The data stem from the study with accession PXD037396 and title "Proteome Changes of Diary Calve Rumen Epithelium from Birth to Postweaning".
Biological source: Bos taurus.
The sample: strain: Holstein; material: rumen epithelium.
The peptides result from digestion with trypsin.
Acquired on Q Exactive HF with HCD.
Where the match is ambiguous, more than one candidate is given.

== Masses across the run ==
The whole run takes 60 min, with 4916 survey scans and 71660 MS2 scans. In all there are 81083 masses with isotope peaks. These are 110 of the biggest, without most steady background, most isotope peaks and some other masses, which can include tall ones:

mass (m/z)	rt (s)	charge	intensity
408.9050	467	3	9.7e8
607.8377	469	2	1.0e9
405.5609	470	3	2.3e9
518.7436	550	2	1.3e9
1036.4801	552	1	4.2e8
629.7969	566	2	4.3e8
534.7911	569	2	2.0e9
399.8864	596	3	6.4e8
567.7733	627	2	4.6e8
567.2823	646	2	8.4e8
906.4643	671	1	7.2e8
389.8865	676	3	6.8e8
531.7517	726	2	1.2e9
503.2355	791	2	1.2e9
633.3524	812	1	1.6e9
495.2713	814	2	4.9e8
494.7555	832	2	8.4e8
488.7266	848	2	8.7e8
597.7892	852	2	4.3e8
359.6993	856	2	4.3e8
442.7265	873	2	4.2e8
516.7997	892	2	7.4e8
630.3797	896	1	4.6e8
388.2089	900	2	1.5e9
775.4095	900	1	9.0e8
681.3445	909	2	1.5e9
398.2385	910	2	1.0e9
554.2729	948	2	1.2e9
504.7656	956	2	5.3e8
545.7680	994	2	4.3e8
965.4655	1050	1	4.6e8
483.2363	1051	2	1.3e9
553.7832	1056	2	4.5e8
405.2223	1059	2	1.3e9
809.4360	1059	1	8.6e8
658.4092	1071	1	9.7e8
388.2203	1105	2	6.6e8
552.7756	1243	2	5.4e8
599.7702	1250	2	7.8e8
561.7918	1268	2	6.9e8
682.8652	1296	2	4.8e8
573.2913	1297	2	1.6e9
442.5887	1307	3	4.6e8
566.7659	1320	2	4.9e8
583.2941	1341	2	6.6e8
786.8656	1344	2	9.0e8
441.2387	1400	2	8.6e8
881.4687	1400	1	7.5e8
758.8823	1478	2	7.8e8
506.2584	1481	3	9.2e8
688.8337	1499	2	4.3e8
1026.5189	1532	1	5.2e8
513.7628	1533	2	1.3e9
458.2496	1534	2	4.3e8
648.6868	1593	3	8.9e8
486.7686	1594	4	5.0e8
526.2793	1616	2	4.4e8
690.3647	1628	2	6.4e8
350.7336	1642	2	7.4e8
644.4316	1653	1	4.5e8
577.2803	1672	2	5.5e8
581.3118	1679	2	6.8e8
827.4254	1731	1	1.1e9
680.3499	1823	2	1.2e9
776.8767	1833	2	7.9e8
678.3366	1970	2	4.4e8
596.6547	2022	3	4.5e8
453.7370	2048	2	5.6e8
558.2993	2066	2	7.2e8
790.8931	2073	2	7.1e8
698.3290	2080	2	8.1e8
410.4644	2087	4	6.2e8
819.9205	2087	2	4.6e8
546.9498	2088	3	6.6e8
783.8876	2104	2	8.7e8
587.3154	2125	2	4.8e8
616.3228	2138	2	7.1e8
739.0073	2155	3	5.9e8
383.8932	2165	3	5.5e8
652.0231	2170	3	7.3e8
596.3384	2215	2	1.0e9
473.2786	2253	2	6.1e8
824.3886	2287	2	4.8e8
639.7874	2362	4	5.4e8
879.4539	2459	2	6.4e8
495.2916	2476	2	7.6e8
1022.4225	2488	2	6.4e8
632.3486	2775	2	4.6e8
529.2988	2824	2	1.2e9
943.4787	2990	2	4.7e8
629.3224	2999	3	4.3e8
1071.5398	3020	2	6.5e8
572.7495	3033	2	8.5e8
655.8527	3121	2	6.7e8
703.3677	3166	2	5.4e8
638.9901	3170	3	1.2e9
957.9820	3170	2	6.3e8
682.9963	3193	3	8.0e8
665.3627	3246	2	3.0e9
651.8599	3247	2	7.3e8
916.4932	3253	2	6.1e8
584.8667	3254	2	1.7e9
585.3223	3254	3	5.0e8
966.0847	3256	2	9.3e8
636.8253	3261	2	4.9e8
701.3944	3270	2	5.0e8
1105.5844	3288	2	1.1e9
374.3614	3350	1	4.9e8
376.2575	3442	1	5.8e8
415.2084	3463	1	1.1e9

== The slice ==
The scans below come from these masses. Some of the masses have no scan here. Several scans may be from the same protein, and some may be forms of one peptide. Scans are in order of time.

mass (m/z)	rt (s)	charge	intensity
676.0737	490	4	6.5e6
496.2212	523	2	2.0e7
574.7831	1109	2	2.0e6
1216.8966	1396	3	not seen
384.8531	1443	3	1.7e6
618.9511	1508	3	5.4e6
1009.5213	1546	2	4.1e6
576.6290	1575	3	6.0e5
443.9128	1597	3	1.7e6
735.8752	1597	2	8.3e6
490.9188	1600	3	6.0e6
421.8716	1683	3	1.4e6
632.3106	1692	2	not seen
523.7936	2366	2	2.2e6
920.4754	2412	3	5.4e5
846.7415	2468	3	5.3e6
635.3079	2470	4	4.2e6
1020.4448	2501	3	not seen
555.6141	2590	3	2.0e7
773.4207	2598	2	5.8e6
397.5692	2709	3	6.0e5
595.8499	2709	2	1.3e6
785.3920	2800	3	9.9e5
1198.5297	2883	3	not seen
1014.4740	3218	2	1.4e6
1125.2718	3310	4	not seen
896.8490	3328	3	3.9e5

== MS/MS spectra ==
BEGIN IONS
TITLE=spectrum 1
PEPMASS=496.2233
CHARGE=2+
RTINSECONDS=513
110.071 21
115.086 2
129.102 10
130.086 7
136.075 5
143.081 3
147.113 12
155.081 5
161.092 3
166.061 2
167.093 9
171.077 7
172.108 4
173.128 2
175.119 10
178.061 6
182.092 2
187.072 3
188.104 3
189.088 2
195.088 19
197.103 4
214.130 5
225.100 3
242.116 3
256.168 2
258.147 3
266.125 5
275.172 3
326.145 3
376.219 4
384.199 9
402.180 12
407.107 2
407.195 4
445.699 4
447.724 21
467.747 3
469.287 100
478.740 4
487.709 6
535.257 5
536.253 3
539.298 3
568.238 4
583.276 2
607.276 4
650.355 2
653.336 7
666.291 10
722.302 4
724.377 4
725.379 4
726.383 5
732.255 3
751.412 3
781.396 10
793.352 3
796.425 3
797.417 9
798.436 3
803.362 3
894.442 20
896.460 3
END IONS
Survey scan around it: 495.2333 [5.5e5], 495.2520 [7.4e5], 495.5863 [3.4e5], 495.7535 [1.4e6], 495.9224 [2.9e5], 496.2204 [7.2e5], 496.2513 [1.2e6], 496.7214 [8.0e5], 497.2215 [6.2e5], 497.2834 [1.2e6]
Best match: TSHMDC(+57.02)IK
Conf.: 99%
From: Serotransferrin (TF, Q29443)
Peak identities: 110.071 is immonium H | 129.102 is y1-H2O | 130.086 is y1-NH3 | 147.113 is y1 | 161.092 is a2 | 171.077 is b2-H2O | 189.088 is b2 | 326.145 is b3 | 402.180 is y6^2 | 407.107 is internal MDC(+57.02) | 445.699 is y7^2 | 487.709 is precursor-NH3^2 | 535.257 is y4 | 666.291 is y5 | 732.255 is b6 | 803.362 is y6
Looks chimeric with: GHAYSVTGAK (2+), giving 195.088 is b2 | 266.125 is b3 | 275.172 is y3 | 376.219 is y4 | 796.425 is y8

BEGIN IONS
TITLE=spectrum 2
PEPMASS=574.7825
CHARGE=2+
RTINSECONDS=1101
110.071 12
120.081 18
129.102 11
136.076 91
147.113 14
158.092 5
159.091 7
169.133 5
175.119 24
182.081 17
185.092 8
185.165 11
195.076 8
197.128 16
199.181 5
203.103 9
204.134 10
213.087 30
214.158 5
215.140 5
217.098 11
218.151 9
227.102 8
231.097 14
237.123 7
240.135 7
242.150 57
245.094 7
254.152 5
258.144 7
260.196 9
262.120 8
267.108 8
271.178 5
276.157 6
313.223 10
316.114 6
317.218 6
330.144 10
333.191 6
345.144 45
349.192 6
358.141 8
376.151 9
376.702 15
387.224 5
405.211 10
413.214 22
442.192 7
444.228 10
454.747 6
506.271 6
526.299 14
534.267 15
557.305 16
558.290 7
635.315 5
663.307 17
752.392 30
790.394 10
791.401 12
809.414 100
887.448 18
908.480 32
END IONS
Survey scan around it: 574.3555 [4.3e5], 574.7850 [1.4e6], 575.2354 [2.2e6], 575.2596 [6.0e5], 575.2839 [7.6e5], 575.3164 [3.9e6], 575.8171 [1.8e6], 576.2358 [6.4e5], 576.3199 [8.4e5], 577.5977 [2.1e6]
Best match: FNPSQEVEAK
Conf.: 90%
From: Solute carrier family 26 member 3 (SLC26A3, F1N207)
Peak identities: 120.081 is immonium F | 129.102 is y1-H2O | 147.113 is y1 | 218.151 is y2 | 245.094 is b2-NH3 | 262.120 is b2 | 444.228 is y8^2 | 790.394 is y7 | 887.448 is y8
Looks chimeric with: AGLVGPELHEK (2+), giving 242.150 is b3 | 276.157 is y2 | 413.214 is y3 | 526.299 is y4 | 752.392 is y6 | 809.414 is y7 | 908.480 is y8

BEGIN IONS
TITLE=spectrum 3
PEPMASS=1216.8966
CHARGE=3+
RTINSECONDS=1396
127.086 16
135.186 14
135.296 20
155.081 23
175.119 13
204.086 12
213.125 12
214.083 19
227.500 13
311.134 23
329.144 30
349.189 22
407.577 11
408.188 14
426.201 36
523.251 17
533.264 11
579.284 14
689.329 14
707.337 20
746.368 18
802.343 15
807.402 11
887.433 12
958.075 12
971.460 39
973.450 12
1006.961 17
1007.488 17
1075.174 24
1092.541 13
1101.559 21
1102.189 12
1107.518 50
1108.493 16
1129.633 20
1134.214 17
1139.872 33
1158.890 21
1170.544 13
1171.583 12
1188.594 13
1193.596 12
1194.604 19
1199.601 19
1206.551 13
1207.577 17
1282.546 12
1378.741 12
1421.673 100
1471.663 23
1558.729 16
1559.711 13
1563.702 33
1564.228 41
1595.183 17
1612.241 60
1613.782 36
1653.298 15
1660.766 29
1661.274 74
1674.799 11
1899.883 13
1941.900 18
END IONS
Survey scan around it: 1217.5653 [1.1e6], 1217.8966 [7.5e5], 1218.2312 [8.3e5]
Best match: SSGPPPPSGSSGNEAGAGAAAPASQHPMTGTGAVQTEAMK
Conf.: 90%
From: Caprin-1 (CAPRIN1, Q1LZB6)
Peak identities: 127.086 is internal GP-CO | 155.081 is internal GP | 214.083 is b3-H2O | 311.134 is b4-H2O | 329.144 is b4 | 349.189 is y3 | 408.188 is b5-H2O | 426.201 is b5 | 523.251 is b6 | 579.284 is y5 | 689.329 is b8-H2O | 707.337 is b8 | 887.433 is y17^2 | 971.460 is y19^2 | 1006.961 is y20^2 | 1092.541 is y11 | 1170.544 is y25^2 | 1193.596 is y12 | 1421.673 is y14 | 1471.663 is b34^2 | 1558.729 is y15 | 1563.702 is y34^2 | 1612.241 is y35^2 | 1660.766 is y36^2 | 1661.274 is y36^2 isotope | 1941.900 is y19

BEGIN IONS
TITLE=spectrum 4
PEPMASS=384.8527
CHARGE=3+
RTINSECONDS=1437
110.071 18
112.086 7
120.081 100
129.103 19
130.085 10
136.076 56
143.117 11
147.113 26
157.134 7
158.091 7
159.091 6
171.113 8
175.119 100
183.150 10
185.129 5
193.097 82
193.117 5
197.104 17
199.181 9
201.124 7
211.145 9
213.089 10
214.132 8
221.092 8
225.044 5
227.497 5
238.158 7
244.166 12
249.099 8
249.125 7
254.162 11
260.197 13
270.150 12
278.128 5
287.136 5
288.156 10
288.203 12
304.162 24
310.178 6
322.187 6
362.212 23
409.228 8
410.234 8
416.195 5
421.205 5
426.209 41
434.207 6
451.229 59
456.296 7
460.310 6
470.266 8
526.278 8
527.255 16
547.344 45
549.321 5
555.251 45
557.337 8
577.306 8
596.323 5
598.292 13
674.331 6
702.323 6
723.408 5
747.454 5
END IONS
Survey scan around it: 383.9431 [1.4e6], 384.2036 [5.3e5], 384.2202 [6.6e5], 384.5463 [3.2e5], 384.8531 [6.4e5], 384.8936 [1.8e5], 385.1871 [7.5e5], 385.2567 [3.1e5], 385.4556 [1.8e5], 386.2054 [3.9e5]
Best match: GRPDEFFER
Conf.: 99%
From: glucuronosyltransferase (UGT1A6, A0AAA9T3U6)
Peak identities: 112.086 is immonium R-NH3 | 120.081 is immonium F | 158.091 is y1-NH3 | 175.119 is y1 | 197.104 is b2-NH3 | 213.089 is internal PD | 214.132 is b2 | 254.162 is internal RP | 278.128 is b5^2 | 287.136 is y2-NH3 | 304.162 is y2 | 416.195 is b7-H2O^2 | 426.209 is b4 | 434.207 is y3-NH3 | 451.229 is y3 | 527.255 is a5 | 555.251 is b5 | 598.292 is y4 | 702.323 is b6

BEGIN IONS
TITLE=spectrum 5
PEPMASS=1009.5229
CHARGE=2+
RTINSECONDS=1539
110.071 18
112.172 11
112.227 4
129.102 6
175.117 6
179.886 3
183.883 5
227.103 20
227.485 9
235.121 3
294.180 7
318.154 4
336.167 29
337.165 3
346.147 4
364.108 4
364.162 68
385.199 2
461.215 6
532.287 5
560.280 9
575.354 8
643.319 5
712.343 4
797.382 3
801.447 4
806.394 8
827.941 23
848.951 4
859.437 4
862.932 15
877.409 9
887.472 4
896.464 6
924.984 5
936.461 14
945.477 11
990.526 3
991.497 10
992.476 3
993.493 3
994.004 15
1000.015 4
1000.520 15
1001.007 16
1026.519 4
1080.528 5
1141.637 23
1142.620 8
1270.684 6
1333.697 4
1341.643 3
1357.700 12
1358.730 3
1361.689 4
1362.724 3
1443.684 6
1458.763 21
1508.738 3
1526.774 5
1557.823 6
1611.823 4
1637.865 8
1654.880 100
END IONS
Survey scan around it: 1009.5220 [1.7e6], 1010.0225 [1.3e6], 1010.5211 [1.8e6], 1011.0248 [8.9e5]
Best match: unassigned

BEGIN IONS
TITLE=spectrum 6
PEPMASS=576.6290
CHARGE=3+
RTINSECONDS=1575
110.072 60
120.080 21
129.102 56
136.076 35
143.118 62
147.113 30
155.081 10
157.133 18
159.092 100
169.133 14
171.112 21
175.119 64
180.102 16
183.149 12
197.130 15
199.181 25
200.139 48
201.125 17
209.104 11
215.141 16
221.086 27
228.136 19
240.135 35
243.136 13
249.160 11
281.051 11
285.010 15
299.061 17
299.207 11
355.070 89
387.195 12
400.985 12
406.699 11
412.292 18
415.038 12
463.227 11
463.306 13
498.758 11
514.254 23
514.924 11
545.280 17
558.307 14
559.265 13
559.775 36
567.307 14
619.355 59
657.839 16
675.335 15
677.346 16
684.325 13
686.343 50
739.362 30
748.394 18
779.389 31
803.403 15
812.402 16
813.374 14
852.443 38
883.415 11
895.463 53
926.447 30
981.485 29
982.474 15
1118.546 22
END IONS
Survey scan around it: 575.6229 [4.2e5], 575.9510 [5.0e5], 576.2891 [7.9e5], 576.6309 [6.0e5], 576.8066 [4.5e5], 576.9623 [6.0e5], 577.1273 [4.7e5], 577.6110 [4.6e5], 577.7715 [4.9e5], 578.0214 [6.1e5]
Best match: GLWGPVHELGHNQQR
Conf.: 99%
From: TRPM8 channel-associated factor 2 (TCAF2, A6QLU7)
Peak identities: 110.072 is immonium H | 143.118 is a2 | 159.092 is immonium W | 171.112 is b2 | 175.119 is y1 | 463.227 is internal PVHE | 545.280 is y4 | 559.775 is y9^2 | 657.839 is y11^2 | 677.346 is y12-H2O^2 | 686.343 is y12^2 | 739.362 is y6 | 779.389 is y13^2 | 852.443 is y7 | 981.485 is y8 | 1118.546 is y9

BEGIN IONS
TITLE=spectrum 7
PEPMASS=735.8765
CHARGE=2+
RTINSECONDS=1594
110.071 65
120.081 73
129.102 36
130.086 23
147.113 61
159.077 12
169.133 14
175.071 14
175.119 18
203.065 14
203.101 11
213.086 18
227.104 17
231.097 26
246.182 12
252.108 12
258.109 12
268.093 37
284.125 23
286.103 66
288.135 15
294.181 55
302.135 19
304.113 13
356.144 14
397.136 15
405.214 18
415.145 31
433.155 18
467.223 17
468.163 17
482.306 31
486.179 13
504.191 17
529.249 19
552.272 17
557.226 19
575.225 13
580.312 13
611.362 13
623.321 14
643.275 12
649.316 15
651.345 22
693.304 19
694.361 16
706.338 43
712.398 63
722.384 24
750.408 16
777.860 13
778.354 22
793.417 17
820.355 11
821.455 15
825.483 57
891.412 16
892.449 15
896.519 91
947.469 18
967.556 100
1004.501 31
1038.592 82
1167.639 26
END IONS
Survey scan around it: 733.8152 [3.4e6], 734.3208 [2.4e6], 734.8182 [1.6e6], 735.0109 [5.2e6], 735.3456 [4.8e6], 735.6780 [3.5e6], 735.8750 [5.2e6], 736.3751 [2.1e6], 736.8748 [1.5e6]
Best match: DSTEAAAITEHVVK
Conf.: 99%
From: Protein disulfide-isomerase A4 (PDIA4, Q29RV1)
Peak identities: 110.071 is immonium H | 129.102 is y1-H2O | 130.086 is y1-NH3 | 147.113 is y1 | 175.071 is a2 | 203.065 is b2 | 203.101 is internal TE-CO | 213.086 is internal TE-H2O | 231.097 is internal TE | 246.182 is y2 | 284.125 is internal TEA-H2O | 286.103 is b3-H2O | 302.135 is internal TEA | 304.113 is b3 | 415.145 is b4-H2O | 433.155 is b4 | 467.223 is internal TEHV | 482.306 is y4 | 486.179 is b5-H2O | 504.191 is b5 | 557.226 is b6-H2O | 575.225 is b6 | 712.398 is y6 | 825.483 is y7 | 896.519 is y8 | 967.556 is y9 | 1038.592 is y10 | 1167.639 is y11

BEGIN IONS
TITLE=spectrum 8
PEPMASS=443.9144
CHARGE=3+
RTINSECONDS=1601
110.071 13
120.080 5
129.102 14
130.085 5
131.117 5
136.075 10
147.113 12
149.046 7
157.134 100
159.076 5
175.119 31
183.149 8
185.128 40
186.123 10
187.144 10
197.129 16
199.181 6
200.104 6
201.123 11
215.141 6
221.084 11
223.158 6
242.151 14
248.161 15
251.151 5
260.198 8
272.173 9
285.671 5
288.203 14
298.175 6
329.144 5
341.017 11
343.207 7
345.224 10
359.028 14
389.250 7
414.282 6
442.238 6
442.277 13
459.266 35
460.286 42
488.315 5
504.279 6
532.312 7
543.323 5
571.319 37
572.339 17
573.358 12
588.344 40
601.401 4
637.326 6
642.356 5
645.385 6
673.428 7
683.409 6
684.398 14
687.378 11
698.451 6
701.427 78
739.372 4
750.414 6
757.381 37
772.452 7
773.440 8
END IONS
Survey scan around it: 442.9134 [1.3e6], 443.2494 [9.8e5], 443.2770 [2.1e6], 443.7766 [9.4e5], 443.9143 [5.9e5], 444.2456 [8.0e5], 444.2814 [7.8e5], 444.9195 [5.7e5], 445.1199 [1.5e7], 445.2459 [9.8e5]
Best match: GKEELAEAEIIK
Conf.: 90%
From: Integrator complex subunit 13 (INTS13, A0A3Q1M7G4)
Peak identities: 129.102 is y1-H2O | 130.085 is y1-NH3 | 147.113 is y1 | 186.123 is b2 | 187.144 is y3^2 | 260.198 is y2 | 573.358 is y5 | 684.398 is y6-H2O | 739.372 is b7-H2O | 757.381 is b7 | 773.440 is y7

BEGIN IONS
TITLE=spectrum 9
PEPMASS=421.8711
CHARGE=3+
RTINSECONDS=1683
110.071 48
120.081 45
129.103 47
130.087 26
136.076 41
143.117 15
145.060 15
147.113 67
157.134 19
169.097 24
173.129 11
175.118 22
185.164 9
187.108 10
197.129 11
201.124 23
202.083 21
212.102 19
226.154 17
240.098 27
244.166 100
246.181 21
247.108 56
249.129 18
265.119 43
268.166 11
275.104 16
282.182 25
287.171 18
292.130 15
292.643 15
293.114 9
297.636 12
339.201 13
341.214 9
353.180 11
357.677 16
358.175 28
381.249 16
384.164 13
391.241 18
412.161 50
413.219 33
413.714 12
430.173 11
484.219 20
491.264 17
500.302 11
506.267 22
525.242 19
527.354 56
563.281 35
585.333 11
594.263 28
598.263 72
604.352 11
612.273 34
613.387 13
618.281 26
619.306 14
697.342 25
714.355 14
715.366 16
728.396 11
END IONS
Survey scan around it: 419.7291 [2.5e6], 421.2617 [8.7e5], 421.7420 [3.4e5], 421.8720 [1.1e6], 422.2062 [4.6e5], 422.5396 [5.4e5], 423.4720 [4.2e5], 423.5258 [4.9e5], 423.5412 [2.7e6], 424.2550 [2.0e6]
Best match: EYHISAGDFPK
Conf.: 99%
From: EH domain containing 4 (EHD4, E1BJV0)
Peak identities: 110.071 is immonium H | 120.081 is immonium F | 129.103 is y1-H2O | 130.087 is y1-NH3 | 136.076 is immonium Y | 147.113 is y1 | 226.154 is y2-H2O | 244.166 is y2 | 265.119 is a2 | 275.104 is b2-H2O | 293.114 is b2 | 391.241 is y3 | 412.161 is b3-H2O | 430.173 is b3 | 506.267 is y4 | 525.242 is b4-H2O | 563.281 is y5 | 612.273 is b5-H2O

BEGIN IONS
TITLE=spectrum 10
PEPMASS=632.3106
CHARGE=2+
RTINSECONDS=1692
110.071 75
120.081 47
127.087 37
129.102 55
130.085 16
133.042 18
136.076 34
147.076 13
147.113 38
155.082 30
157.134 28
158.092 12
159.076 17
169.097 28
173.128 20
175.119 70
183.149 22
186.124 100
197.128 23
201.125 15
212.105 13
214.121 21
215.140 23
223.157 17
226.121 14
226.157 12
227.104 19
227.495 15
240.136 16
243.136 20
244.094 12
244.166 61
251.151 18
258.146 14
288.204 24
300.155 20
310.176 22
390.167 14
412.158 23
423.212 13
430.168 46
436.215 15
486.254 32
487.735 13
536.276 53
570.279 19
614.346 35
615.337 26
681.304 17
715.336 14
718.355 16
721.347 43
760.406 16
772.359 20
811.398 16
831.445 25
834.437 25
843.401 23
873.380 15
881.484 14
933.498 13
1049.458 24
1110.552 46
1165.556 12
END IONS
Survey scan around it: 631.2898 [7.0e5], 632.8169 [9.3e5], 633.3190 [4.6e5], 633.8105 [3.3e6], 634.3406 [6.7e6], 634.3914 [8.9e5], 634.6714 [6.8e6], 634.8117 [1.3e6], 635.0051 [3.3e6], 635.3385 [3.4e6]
The same neutral mass as scan 9, at another charge and at about the same time. Recurring here: that scan's b3, y1 and y2.
Best match: EYHISAGDFPK
Conf.: 90%
From: EH domain containing 4 (EHD4, E1BJV0)
Peak identities: 110.071 is immonium H | 120.081 is immonium F | 129.102 is y1-H2O | 130.085 is y1-NH3 | 136.076 is immonium Y | 147.113 is y1 | 226.157 is y2-H2O | 244.094 is internal AGD | 244.166 is y2 | 412.158 is b3-H2O | 430.168 is b3 | 486.254 is y9^2 | 721.347 is y7 | 834.437 is y8 | 873.380 is b8

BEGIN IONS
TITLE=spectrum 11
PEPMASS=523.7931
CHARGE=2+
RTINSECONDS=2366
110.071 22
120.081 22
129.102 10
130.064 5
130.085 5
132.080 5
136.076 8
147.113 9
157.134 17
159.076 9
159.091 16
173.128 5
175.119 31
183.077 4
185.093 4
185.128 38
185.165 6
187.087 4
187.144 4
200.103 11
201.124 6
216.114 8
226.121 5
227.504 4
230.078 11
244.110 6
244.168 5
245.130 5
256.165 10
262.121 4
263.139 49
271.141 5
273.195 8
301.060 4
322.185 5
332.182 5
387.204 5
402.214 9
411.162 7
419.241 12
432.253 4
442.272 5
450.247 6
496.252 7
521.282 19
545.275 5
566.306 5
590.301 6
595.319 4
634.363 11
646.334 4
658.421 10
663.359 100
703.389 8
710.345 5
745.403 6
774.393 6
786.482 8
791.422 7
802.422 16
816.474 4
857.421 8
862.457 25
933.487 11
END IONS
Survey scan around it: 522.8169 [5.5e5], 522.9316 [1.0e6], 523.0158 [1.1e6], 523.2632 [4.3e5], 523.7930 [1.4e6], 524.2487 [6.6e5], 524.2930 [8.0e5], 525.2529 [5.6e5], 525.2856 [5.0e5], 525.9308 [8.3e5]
Best match: LAAQPFPFR
Conf.: 99%
From: TRPM8 channel-associated factor 2 (TCAF2, A6QLU7)
Peak identities: 120.081 is immonium F | 157.134 is a2 | 175.119 is y1 | 185.128 is b2 | 200.103 is internal AQ | 245.130 is internal PF | 256.165 is b3 | 271.141 is internal AAQ | 322.185 is y2 | 332.182 is y5^2 | 402.214 is y3-NH3 | 419.241 is y3 | 566.306 is y4 | 646.334 is y5-NH3 | 663.359 is y5 | 774.393 is y6-NH3 | 791.422 is y6 | 862.457 is y7 | 933.487 is y8

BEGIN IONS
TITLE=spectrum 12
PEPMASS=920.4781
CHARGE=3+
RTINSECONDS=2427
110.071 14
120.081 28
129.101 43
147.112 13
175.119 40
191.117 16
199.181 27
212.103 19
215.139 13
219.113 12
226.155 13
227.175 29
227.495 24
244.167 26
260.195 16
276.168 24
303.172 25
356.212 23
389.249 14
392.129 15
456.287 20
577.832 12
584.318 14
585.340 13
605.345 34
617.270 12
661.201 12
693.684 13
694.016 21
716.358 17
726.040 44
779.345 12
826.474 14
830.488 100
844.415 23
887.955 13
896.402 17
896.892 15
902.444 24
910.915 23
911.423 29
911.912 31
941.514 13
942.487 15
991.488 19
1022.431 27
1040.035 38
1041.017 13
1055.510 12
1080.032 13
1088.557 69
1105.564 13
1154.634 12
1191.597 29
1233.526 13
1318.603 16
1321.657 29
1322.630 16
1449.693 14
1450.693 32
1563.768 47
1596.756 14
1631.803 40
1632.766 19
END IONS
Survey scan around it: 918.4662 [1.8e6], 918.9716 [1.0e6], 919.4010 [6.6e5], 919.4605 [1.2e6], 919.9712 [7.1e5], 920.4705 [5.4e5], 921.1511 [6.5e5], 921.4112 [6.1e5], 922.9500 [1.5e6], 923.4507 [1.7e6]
Best match: LLELDPPPKEDDENPNIPKPVSFR
Conf.: 90%
From: Cathelicidin-6 (CATHL6, P54228) (or a close relative)
Peak identities: 120.081 is immonium F | 175.119 is y1 | 199.181 is a2 | 227.175 is b2 | 303.172 is y5^2 | 356.212 is b3 | 577.832 is y10^2 | 584.318 is b5 | 605.345 is y5 | 830.488 is y7 | 991.488 is y17^2 | 1040.035 is y18^2 | 1080.032 is y19-NH3^2 | 1088.557 is y19^2

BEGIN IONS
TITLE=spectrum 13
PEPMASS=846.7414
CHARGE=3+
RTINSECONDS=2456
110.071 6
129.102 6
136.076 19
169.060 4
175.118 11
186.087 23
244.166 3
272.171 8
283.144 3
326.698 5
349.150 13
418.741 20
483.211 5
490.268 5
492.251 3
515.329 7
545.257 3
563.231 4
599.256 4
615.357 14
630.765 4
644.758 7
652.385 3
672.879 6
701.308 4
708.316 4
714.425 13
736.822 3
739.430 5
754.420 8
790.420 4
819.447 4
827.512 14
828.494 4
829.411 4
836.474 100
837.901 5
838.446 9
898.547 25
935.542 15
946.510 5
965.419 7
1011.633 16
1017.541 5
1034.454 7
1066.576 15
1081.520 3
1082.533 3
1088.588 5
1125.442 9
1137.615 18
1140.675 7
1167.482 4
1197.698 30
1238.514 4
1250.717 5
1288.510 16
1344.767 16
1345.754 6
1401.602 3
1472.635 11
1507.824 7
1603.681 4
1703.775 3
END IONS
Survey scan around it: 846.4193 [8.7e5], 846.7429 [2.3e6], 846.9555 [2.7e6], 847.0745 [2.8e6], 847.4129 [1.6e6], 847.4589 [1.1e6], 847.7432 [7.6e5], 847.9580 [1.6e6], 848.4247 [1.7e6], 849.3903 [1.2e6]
Best match: KSVDDYQEC(+57.02)YLAMVPSHAVVAR
Conf.: 99%
From: Serotransferrin (TF, Q29443)
Peak identities: 110.071 is immonium H | 136.076 is immonium Y | 175.118 is y1 | 326.698 is y6^2 | 418.741 is y8^2 | 483.211 is b8^2 | 515.329 is y5 | 545.257 is b5 | 563.231 is b9^2 | 644.758 is b10^2 | 652.385 is y6 | 701.308 is b11^2 | 708.316 is b6 | 736.822 is b12^2 | 739.430 is y7 | 819.447 is y8-NH3 | 836.474 is y8 | 935.542 is y9 | 965.419 is b8 | 1066.576 is y10 | 1125.442 is b9 | 1137.615 is y11 | 1250.717 is y12 | 1288.510 is b10 | 1401.602 is b11 | 1472.635 is b12 | 1603.681 is b13

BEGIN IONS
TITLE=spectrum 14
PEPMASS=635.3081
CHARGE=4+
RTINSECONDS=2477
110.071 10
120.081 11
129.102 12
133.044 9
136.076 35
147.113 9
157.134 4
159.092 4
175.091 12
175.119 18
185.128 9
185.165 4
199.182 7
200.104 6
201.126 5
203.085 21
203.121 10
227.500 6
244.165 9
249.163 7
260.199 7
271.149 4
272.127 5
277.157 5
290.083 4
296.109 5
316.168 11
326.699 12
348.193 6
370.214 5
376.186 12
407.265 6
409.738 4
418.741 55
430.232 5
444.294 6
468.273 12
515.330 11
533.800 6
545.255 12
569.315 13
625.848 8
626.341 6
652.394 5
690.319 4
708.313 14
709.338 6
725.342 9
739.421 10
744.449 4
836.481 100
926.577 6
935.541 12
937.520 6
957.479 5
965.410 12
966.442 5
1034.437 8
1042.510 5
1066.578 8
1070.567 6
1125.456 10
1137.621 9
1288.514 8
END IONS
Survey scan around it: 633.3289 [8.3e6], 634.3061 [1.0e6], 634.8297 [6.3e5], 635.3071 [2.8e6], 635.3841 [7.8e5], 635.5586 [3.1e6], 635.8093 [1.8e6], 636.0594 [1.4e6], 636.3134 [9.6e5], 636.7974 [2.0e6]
Same neutral mass as scan 13, at another charge and at about the same time. Recurring here: scan 13's y6, y6^2, y7, y8, y8^2, y9, y10 and y11.
Best match: KSVDDYQEC(+57.02)YLAMVPSHAVVAR
Conf.: 99%
From: Serotransferrin (TF, Q29443)
Peak identities: 110.071 is immonium H | 133.044 is immonium C(cam) | 136.076 is immonium Y | 157.134 is internal LA-CO | 175.091 is internal AM-CO | 175.119 is y1 | 185.128 is internal LA | 203.085 is internal AM | 277.157 is internal YL | 290.083 is internal EC(+57.02) | 316.168 is internal LAM | 326.699 is y6^2 | 348.193 is internal YLA | 370.214 is y7^2 | 409.738 is y8-H2O^2 | 418.741 is y8^2 | 430.232 is b4 | 444.294 is y4 | 468.273 is y9^2 | 515.330 is y5 | 533.800 is y10^2 | 545.255 is b5 | 569.315 is y11^2 | 625.848 is y12^2 | 652.394 is y6 | 690.319 is b6-H2O | 708.313 is b6 | 739.421 is y7 | 836.481 is y8 | 935.541 is y9 | 965.410 is b8 | 1066.578 is y10 | 1125.456 is b9 | 1137.621 is y11 | 1288.514 is b10

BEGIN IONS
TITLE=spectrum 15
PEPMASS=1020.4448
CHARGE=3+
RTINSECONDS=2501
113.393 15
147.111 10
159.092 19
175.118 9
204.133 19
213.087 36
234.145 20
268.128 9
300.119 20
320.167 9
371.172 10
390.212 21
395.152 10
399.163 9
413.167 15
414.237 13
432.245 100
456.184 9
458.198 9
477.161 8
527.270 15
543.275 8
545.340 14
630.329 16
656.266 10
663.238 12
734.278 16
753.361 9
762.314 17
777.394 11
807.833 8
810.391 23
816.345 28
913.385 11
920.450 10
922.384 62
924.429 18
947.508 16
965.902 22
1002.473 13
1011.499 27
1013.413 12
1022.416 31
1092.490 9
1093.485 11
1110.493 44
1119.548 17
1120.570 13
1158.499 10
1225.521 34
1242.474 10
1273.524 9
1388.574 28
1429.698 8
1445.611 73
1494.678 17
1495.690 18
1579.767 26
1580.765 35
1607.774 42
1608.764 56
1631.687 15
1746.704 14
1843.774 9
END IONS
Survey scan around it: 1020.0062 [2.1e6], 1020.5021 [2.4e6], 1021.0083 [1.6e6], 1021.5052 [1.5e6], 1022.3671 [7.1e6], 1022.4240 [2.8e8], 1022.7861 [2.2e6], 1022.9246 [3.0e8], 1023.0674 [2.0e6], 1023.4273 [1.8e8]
Best match: none found

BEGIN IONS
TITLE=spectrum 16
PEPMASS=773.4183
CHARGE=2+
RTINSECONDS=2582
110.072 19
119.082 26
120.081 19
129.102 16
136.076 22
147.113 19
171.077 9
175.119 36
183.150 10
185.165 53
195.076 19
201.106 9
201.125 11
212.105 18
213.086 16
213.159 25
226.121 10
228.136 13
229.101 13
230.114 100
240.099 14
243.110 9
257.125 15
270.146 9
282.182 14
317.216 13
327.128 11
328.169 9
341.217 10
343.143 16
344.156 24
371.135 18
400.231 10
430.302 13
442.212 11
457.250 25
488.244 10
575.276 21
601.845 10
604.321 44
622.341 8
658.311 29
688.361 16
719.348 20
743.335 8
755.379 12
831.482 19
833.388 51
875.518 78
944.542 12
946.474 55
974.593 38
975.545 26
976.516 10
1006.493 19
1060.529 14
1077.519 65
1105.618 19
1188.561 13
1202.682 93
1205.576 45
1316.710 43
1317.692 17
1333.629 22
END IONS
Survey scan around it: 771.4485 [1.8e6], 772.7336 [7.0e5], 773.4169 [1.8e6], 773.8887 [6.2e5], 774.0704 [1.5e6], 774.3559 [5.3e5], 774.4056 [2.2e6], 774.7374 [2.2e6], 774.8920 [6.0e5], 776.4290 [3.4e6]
Best match: TQNPMVTGTSVLGLK
Conf.: 99%
From: Proteasome subunit beta type-4 (PSMB4, Q3T108)
Peak identities: 129.102 is y1-H2O | 147.113 is y1 | 212.105 is b2-H2O | 213.086 is b2-NH3 | 230.114 is b2 | 317.216 is y3 | 327.128 is b3-NH3 | 328.169 is internal PMV | 343.143 is internal NPM | 344.156 is b3 | 430.302 is y4 | 442.212 is internal NPMV | 601.845 is y12^2 | 875.518 is y9 | 974.593 is y10 | 1202.682 is y12
Looks chimeric with: VIGHPDIVINNAAGNFISPSER (3+), giving 175.119 is y1 | 213.159 is b2 | 488.244 is y4 | 575.276 is y5 | 688.361 is y6 | 1006.493 is y9

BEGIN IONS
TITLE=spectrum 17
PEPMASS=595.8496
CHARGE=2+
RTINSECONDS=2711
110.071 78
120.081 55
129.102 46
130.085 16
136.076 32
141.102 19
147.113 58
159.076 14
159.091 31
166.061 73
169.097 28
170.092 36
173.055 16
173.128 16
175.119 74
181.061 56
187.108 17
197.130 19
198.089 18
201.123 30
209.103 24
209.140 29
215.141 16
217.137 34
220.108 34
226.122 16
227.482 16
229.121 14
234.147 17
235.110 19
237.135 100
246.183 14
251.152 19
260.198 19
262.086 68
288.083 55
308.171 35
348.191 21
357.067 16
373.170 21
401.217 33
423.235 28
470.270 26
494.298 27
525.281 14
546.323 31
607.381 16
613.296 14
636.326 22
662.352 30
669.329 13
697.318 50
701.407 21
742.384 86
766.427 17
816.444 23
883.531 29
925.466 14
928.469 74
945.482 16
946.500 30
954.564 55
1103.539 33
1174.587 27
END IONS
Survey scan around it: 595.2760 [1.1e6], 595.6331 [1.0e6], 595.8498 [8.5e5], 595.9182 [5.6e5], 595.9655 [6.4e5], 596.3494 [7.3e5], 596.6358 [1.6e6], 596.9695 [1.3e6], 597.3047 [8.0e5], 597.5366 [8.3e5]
Best match: VHAYIISFLK
Conf.: 99%
From: EH domain containing 4 (EHD4, E1BJV0)
Peak identities: 110.071 is immonium H | 120.081 is immonium F | 129.102 is y1-H2O | 130.085 is y1-NH3 | 136.076 is immonium Y | 147.113 is y1 | 209.140 is a2 | 237.135 is b2 | 260.198 is y2 | 308.171 is b3 | 348.191 is internal AYI | 494.298 is y4 | 546.323 is y9^2 | 607.381 is y5 | 766.427 is b7-H2O | 883.531 is y7 | 954.564 is y8

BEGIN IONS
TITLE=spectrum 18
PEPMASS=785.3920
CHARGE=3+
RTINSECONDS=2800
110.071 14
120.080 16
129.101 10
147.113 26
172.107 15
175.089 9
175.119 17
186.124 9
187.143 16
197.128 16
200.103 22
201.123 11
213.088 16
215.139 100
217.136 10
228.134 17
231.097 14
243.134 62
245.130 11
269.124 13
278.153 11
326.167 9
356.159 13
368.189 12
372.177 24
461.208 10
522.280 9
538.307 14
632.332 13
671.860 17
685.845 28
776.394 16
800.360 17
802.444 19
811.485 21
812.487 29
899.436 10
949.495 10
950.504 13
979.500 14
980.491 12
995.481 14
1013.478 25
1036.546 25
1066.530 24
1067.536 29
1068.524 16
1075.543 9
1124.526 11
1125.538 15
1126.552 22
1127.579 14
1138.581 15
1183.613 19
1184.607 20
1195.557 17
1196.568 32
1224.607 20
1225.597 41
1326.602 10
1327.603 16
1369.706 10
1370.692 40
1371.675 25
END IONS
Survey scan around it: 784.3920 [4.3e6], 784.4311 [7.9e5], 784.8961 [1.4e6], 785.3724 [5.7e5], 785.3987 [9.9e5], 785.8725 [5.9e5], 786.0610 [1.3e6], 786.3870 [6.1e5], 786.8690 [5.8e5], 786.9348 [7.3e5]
Best match: KFVHEKEIM(+15.99)AEDDQVFLMK with an M+1 precursor
Conf.: 75%
Competing matches: KFVH(+15.99)EKEIMAEDDQVFLMK with an M+1 precursor - 15%
From: Dynein light intermediate chain (DYNC1LI1, Q2KII9)
Peak identities, taking the likeliest candidate: 110.071 is immonium H | 120.080 is immonium F | 129.101 is y1-H2O | 147.113 is y1 | 278.153 is y2 | 538.307 is y4 | 899.436 is b15-H2O^2 | 995.481 is y8 | 1124.526 is y9 | 1125.538 is y9 isotope | 1195.557 is y10 | 1196.568 is y10 isotope

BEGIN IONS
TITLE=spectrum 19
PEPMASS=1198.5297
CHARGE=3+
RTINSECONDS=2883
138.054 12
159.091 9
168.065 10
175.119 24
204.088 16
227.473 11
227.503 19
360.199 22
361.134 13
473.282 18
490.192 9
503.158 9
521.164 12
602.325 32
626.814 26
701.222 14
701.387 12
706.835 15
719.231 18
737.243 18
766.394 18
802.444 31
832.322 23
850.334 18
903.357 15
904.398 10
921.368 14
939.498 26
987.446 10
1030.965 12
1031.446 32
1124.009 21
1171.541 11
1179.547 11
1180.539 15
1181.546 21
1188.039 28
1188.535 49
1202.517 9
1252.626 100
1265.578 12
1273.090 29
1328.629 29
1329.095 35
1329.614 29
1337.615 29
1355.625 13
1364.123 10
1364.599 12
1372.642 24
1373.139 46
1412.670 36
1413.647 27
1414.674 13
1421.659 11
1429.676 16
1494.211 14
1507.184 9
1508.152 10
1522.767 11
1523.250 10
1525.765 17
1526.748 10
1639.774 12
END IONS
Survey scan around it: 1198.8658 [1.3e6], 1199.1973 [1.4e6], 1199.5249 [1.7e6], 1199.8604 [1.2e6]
Best match: SGTDC(+57.02)SELAQGLGAWSC(+57.02)SSNLC(+57.02)PSEHTVEINAR
Conf.: 99%
From: TRPM8 channel-associated factor 2 (TCAF2, A6QLU7)
Peak identities: 159.091 is immonium W | 175.119 is y1 | 360.199 is y3 | 361.134 is b4 | 473.282 is y4 | 503.158 is b5-H2O | 521.164 is b5 | 602.325 is y5 | 626.814 is y11^2 | 701.387 is y6 | 706.835 is y12^2 | 719.231 is b7-H2O | 737.243 is b7 | 802.444 is y7 | 832.322 is b8-H2O | 850.334 is b8 | 903.357 is b9-H2O | 921.368 is b9 | 939.498 is y8 | 987.446 is y17^2 | 1030.965 is y18^2 | 1124.009 is y19^2 | 1188.039 is y21^2 | 1188.535 is y21^2 isotope | 1202.517 is b12-NH3 | 1252.626 is y11 | 1273.090 is y23^2 | 1364.123 is y25-NH3^2 | 1372.642 is y25^2 | 1373.139 is y25^2 isotope | 1412.670 is y12 | 1525.765 is y13 | 1639.774 is y14

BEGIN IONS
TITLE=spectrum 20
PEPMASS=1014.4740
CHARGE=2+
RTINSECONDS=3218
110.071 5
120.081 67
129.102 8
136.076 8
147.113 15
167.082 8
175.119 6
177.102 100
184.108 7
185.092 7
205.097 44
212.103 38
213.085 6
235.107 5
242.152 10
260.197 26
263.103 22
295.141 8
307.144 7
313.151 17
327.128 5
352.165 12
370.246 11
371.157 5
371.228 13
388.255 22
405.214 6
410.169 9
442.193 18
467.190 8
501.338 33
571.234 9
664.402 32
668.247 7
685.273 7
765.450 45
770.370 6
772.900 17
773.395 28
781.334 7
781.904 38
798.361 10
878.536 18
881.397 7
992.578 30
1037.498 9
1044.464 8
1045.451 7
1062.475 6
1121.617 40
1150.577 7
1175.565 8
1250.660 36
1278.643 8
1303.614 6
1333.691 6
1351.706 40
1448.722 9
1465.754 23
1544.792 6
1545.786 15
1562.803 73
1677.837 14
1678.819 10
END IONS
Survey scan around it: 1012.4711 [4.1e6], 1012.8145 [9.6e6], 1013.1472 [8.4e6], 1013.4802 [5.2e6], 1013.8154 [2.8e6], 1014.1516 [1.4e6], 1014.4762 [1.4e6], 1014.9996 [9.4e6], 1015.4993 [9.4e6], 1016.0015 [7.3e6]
Best match: SESDPAYQLYQDAANSLR
Conf.: 60%
Competing matches: DKEDFSVTDTC(+57.02)TIQQLK - 5%
From: Protein disulfide-isomerase A4 (PDIA4, Q29RV1), if the peptide is right
Peak identities, taking the likeliest candidate: 136.076 is immonium Y | 175.119 is y1 | 1037.498 is y9 | 1150.577 is y10 | 1278.643 is y11

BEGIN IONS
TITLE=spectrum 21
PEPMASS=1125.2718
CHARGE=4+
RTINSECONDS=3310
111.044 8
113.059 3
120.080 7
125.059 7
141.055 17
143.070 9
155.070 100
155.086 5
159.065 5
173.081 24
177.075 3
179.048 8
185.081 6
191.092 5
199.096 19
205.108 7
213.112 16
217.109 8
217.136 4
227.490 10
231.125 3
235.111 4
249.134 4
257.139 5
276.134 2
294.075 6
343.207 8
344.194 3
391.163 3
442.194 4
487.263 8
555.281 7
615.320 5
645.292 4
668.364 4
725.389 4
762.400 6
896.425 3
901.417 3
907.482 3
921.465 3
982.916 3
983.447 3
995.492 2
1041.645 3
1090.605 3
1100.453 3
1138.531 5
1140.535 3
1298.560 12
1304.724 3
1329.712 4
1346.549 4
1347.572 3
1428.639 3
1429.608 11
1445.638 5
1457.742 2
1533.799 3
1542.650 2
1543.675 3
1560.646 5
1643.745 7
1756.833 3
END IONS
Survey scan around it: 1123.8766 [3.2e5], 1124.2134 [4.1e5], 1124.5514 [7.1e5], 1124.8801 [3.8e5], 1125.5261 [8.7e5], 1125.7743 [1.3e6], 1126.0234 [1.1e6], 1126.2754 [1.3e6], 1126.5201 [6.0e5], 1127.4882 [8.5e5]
Best match: LMGDLDENSDQQVDFQEYAVFLALITIMC(+57.02)NDFFQGSPAR
Conf.: 90%
From: Protein S100-A2 (S100A2, P10462)
Peak identities: 120.080 is immonium F | 217.136 is a2 | 343.207 is y3 | 391.163 is internal DFQ | 487.263 is y5 | 615.320 is y6 | 645.292 is b6 | 762.400 is y7 | 1138.531 is y10 | 1298.560 is y11 | 1346.549 is b12 | 1429.608 is y12 | 1445.638 is b13 | 1542.650 is b14-H2O | 1560.646 is b14 | 1643.745 is y14 | 1756.833 is y15

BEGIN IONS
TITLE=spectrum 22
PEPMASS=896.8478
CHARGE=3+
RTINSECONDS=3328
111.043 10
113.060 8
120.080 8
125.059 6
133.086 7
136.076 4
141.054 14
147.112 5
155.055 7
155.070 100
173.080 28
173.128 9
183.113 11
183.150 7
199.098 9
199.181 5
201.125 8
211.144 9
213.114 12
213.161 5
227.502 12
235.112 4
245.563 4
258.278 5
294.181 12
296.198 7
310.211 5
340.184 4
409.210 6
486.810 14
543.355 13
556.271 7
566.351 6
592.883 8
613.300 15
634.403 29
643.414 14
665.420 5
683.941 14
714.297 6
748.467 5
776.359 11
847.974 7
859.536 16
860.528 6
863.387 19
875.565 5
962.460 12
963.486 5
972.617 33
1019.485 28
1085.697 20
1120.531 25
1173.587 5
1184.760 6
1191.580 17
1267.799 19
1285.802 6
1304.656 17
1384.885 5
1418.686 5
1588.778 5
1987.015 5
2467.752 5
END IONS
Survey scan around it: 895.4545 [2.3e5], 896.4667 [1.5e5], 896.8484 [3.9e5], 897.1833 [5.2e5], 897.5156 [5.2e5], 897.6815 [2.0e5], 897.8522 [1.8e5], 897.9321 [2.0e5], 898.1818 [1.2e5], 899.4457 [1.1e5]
Best match: LPVPIPIELIVTVIATGVSYGFDFK
Conf.: 99%
From: Solute carrier family 26 member 3 (SLC26A3, F1N207)
Peak identities: 120.080 is immonium F | 136.076 is immonium Y | 147.112 is y1 | 173.128 is internal VT-CO | 183.113 is internal VT-H2O | 183.150 is a2 | 201.125 is internal VT | 211.144 is b2 | 213.161 is internal IV | 294.181 is y2 | 310.211 is b3 | 340.184 is internal PIE | 409.210 is y3 | 556.271 is y4 | 566.351 is internal PIELI | 613.300 is y5 | 665.420 is internal PIELIV | 776.359 is y6 | 859.536 is b8 | 863.387 is y7 | 962.460 is y8 | 972.617 is b9 | 1019.485 is y9 | 1085.697 is b10 | 1120.531 is y10 | 1184.760 is b11 | 1191.580 is y11 | 1267.799 is b12-H2O | 1285.802 is b12 | 1304.656 is y12 | 1384.885 is b13

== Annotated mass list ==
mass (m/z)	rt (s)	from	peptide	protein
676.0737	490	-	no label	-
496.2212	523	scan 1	TSHMDC(+57.02)IK	TF
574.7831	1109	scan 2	FNPSQEVEAK	SLC26A3
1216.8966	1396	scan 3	SSGPPPPSGSSGNEAGAGAAAPASQHPMTGTGAVQTEAMK	CAPRIN1
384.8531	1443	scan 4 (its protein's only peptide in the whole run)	GRPDEFFER	UGT1A6 (rests on one peptide)
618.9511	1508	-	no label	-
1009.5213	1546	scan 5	no label	-
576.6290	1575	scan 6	GLWGPVHELGHNQQR	TCAF2
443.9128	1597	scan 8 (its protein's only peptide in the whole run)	GKEELAEAEIIK	INTS13 (rests on one peptide)
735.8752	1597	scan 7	DSTEAAAITEHVVK	PDIA4
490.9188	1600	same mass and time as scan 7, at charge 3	DSTEAAAITEHVVK	PDIA4
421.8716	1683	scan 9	EYHISAGDFPK	EHD4
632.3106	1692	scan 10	EYHISAGDFPK	EHD4
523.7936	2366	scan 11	LAAQPFPFR	TCAF2
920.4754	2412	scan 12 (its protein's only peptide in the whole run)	LLELDPPPKEDDENPNIPKPVSFR	CATHL6 (or a close relative) (rests on one peptide)
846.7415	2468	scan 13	KSVDDYQEC(+57.02)YLAMVPSHAVVAR	TF
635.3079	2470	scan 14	KSVDDYQEC(+57.02)YLAMVPSHAVVAR	TF
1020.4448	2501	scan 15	no label	-
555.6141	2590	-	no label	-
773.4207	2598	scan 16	TQNPMVTGTSVLGLK	PSMB4
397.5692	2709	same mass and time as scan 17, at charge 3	VHAYIISFLK	EHD4
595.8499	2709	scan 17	VHAYIISFLK	EHD4
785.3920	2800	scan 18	KFVHEKEIM(+15.99)AEDDQVFLMK with an M+1 precursor (site uncertain)	DYNC1LI1
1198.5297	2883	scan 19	SGTDC(+57.02)SELAQGLGAWSC(+57.02)SSNLC(+57.02)PSEHTVEINAR	TCAF2
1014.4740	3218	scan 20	SESDPAYQLYQDAANSLR (uncertain)	PDIA4, if the peptide is right
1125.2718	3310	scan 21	LMGDLDENSDQQVDFQEYAVFLALITIMC(+57.02)NDFFQGSPAR	S100A2
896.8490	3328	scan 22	LPVPIPIELIVTVIATGVSYGFDFK	SLC26A3

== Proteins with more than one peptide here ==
- Scans 1, 13 and 14: 2 peptides of Serotransferrin (TF, Q29443). These scans cover residues 61-68 and 256-277 of its 704 residues.
- Scans 2 and 22: 2 peptides of Solute carrier family 26 member 3 (SLC26A3, F1N207). These scans cover residues 281-305 and 726-735 of its 760 residues.
- Scans 6, 11 and 19: 3 peptides of TRPM8 channel-associated factor 2 (TCAF2, A6QLU7). These scans cover residues 504-536, 700-708 and 750-764 of its 914 residues.
- Scans 9, 10 and 17: 2 peptides of EH domain containing 4 (EHD4, E1BJV0). These scans cover residues 308-317 and 347-357 of its 540 residues.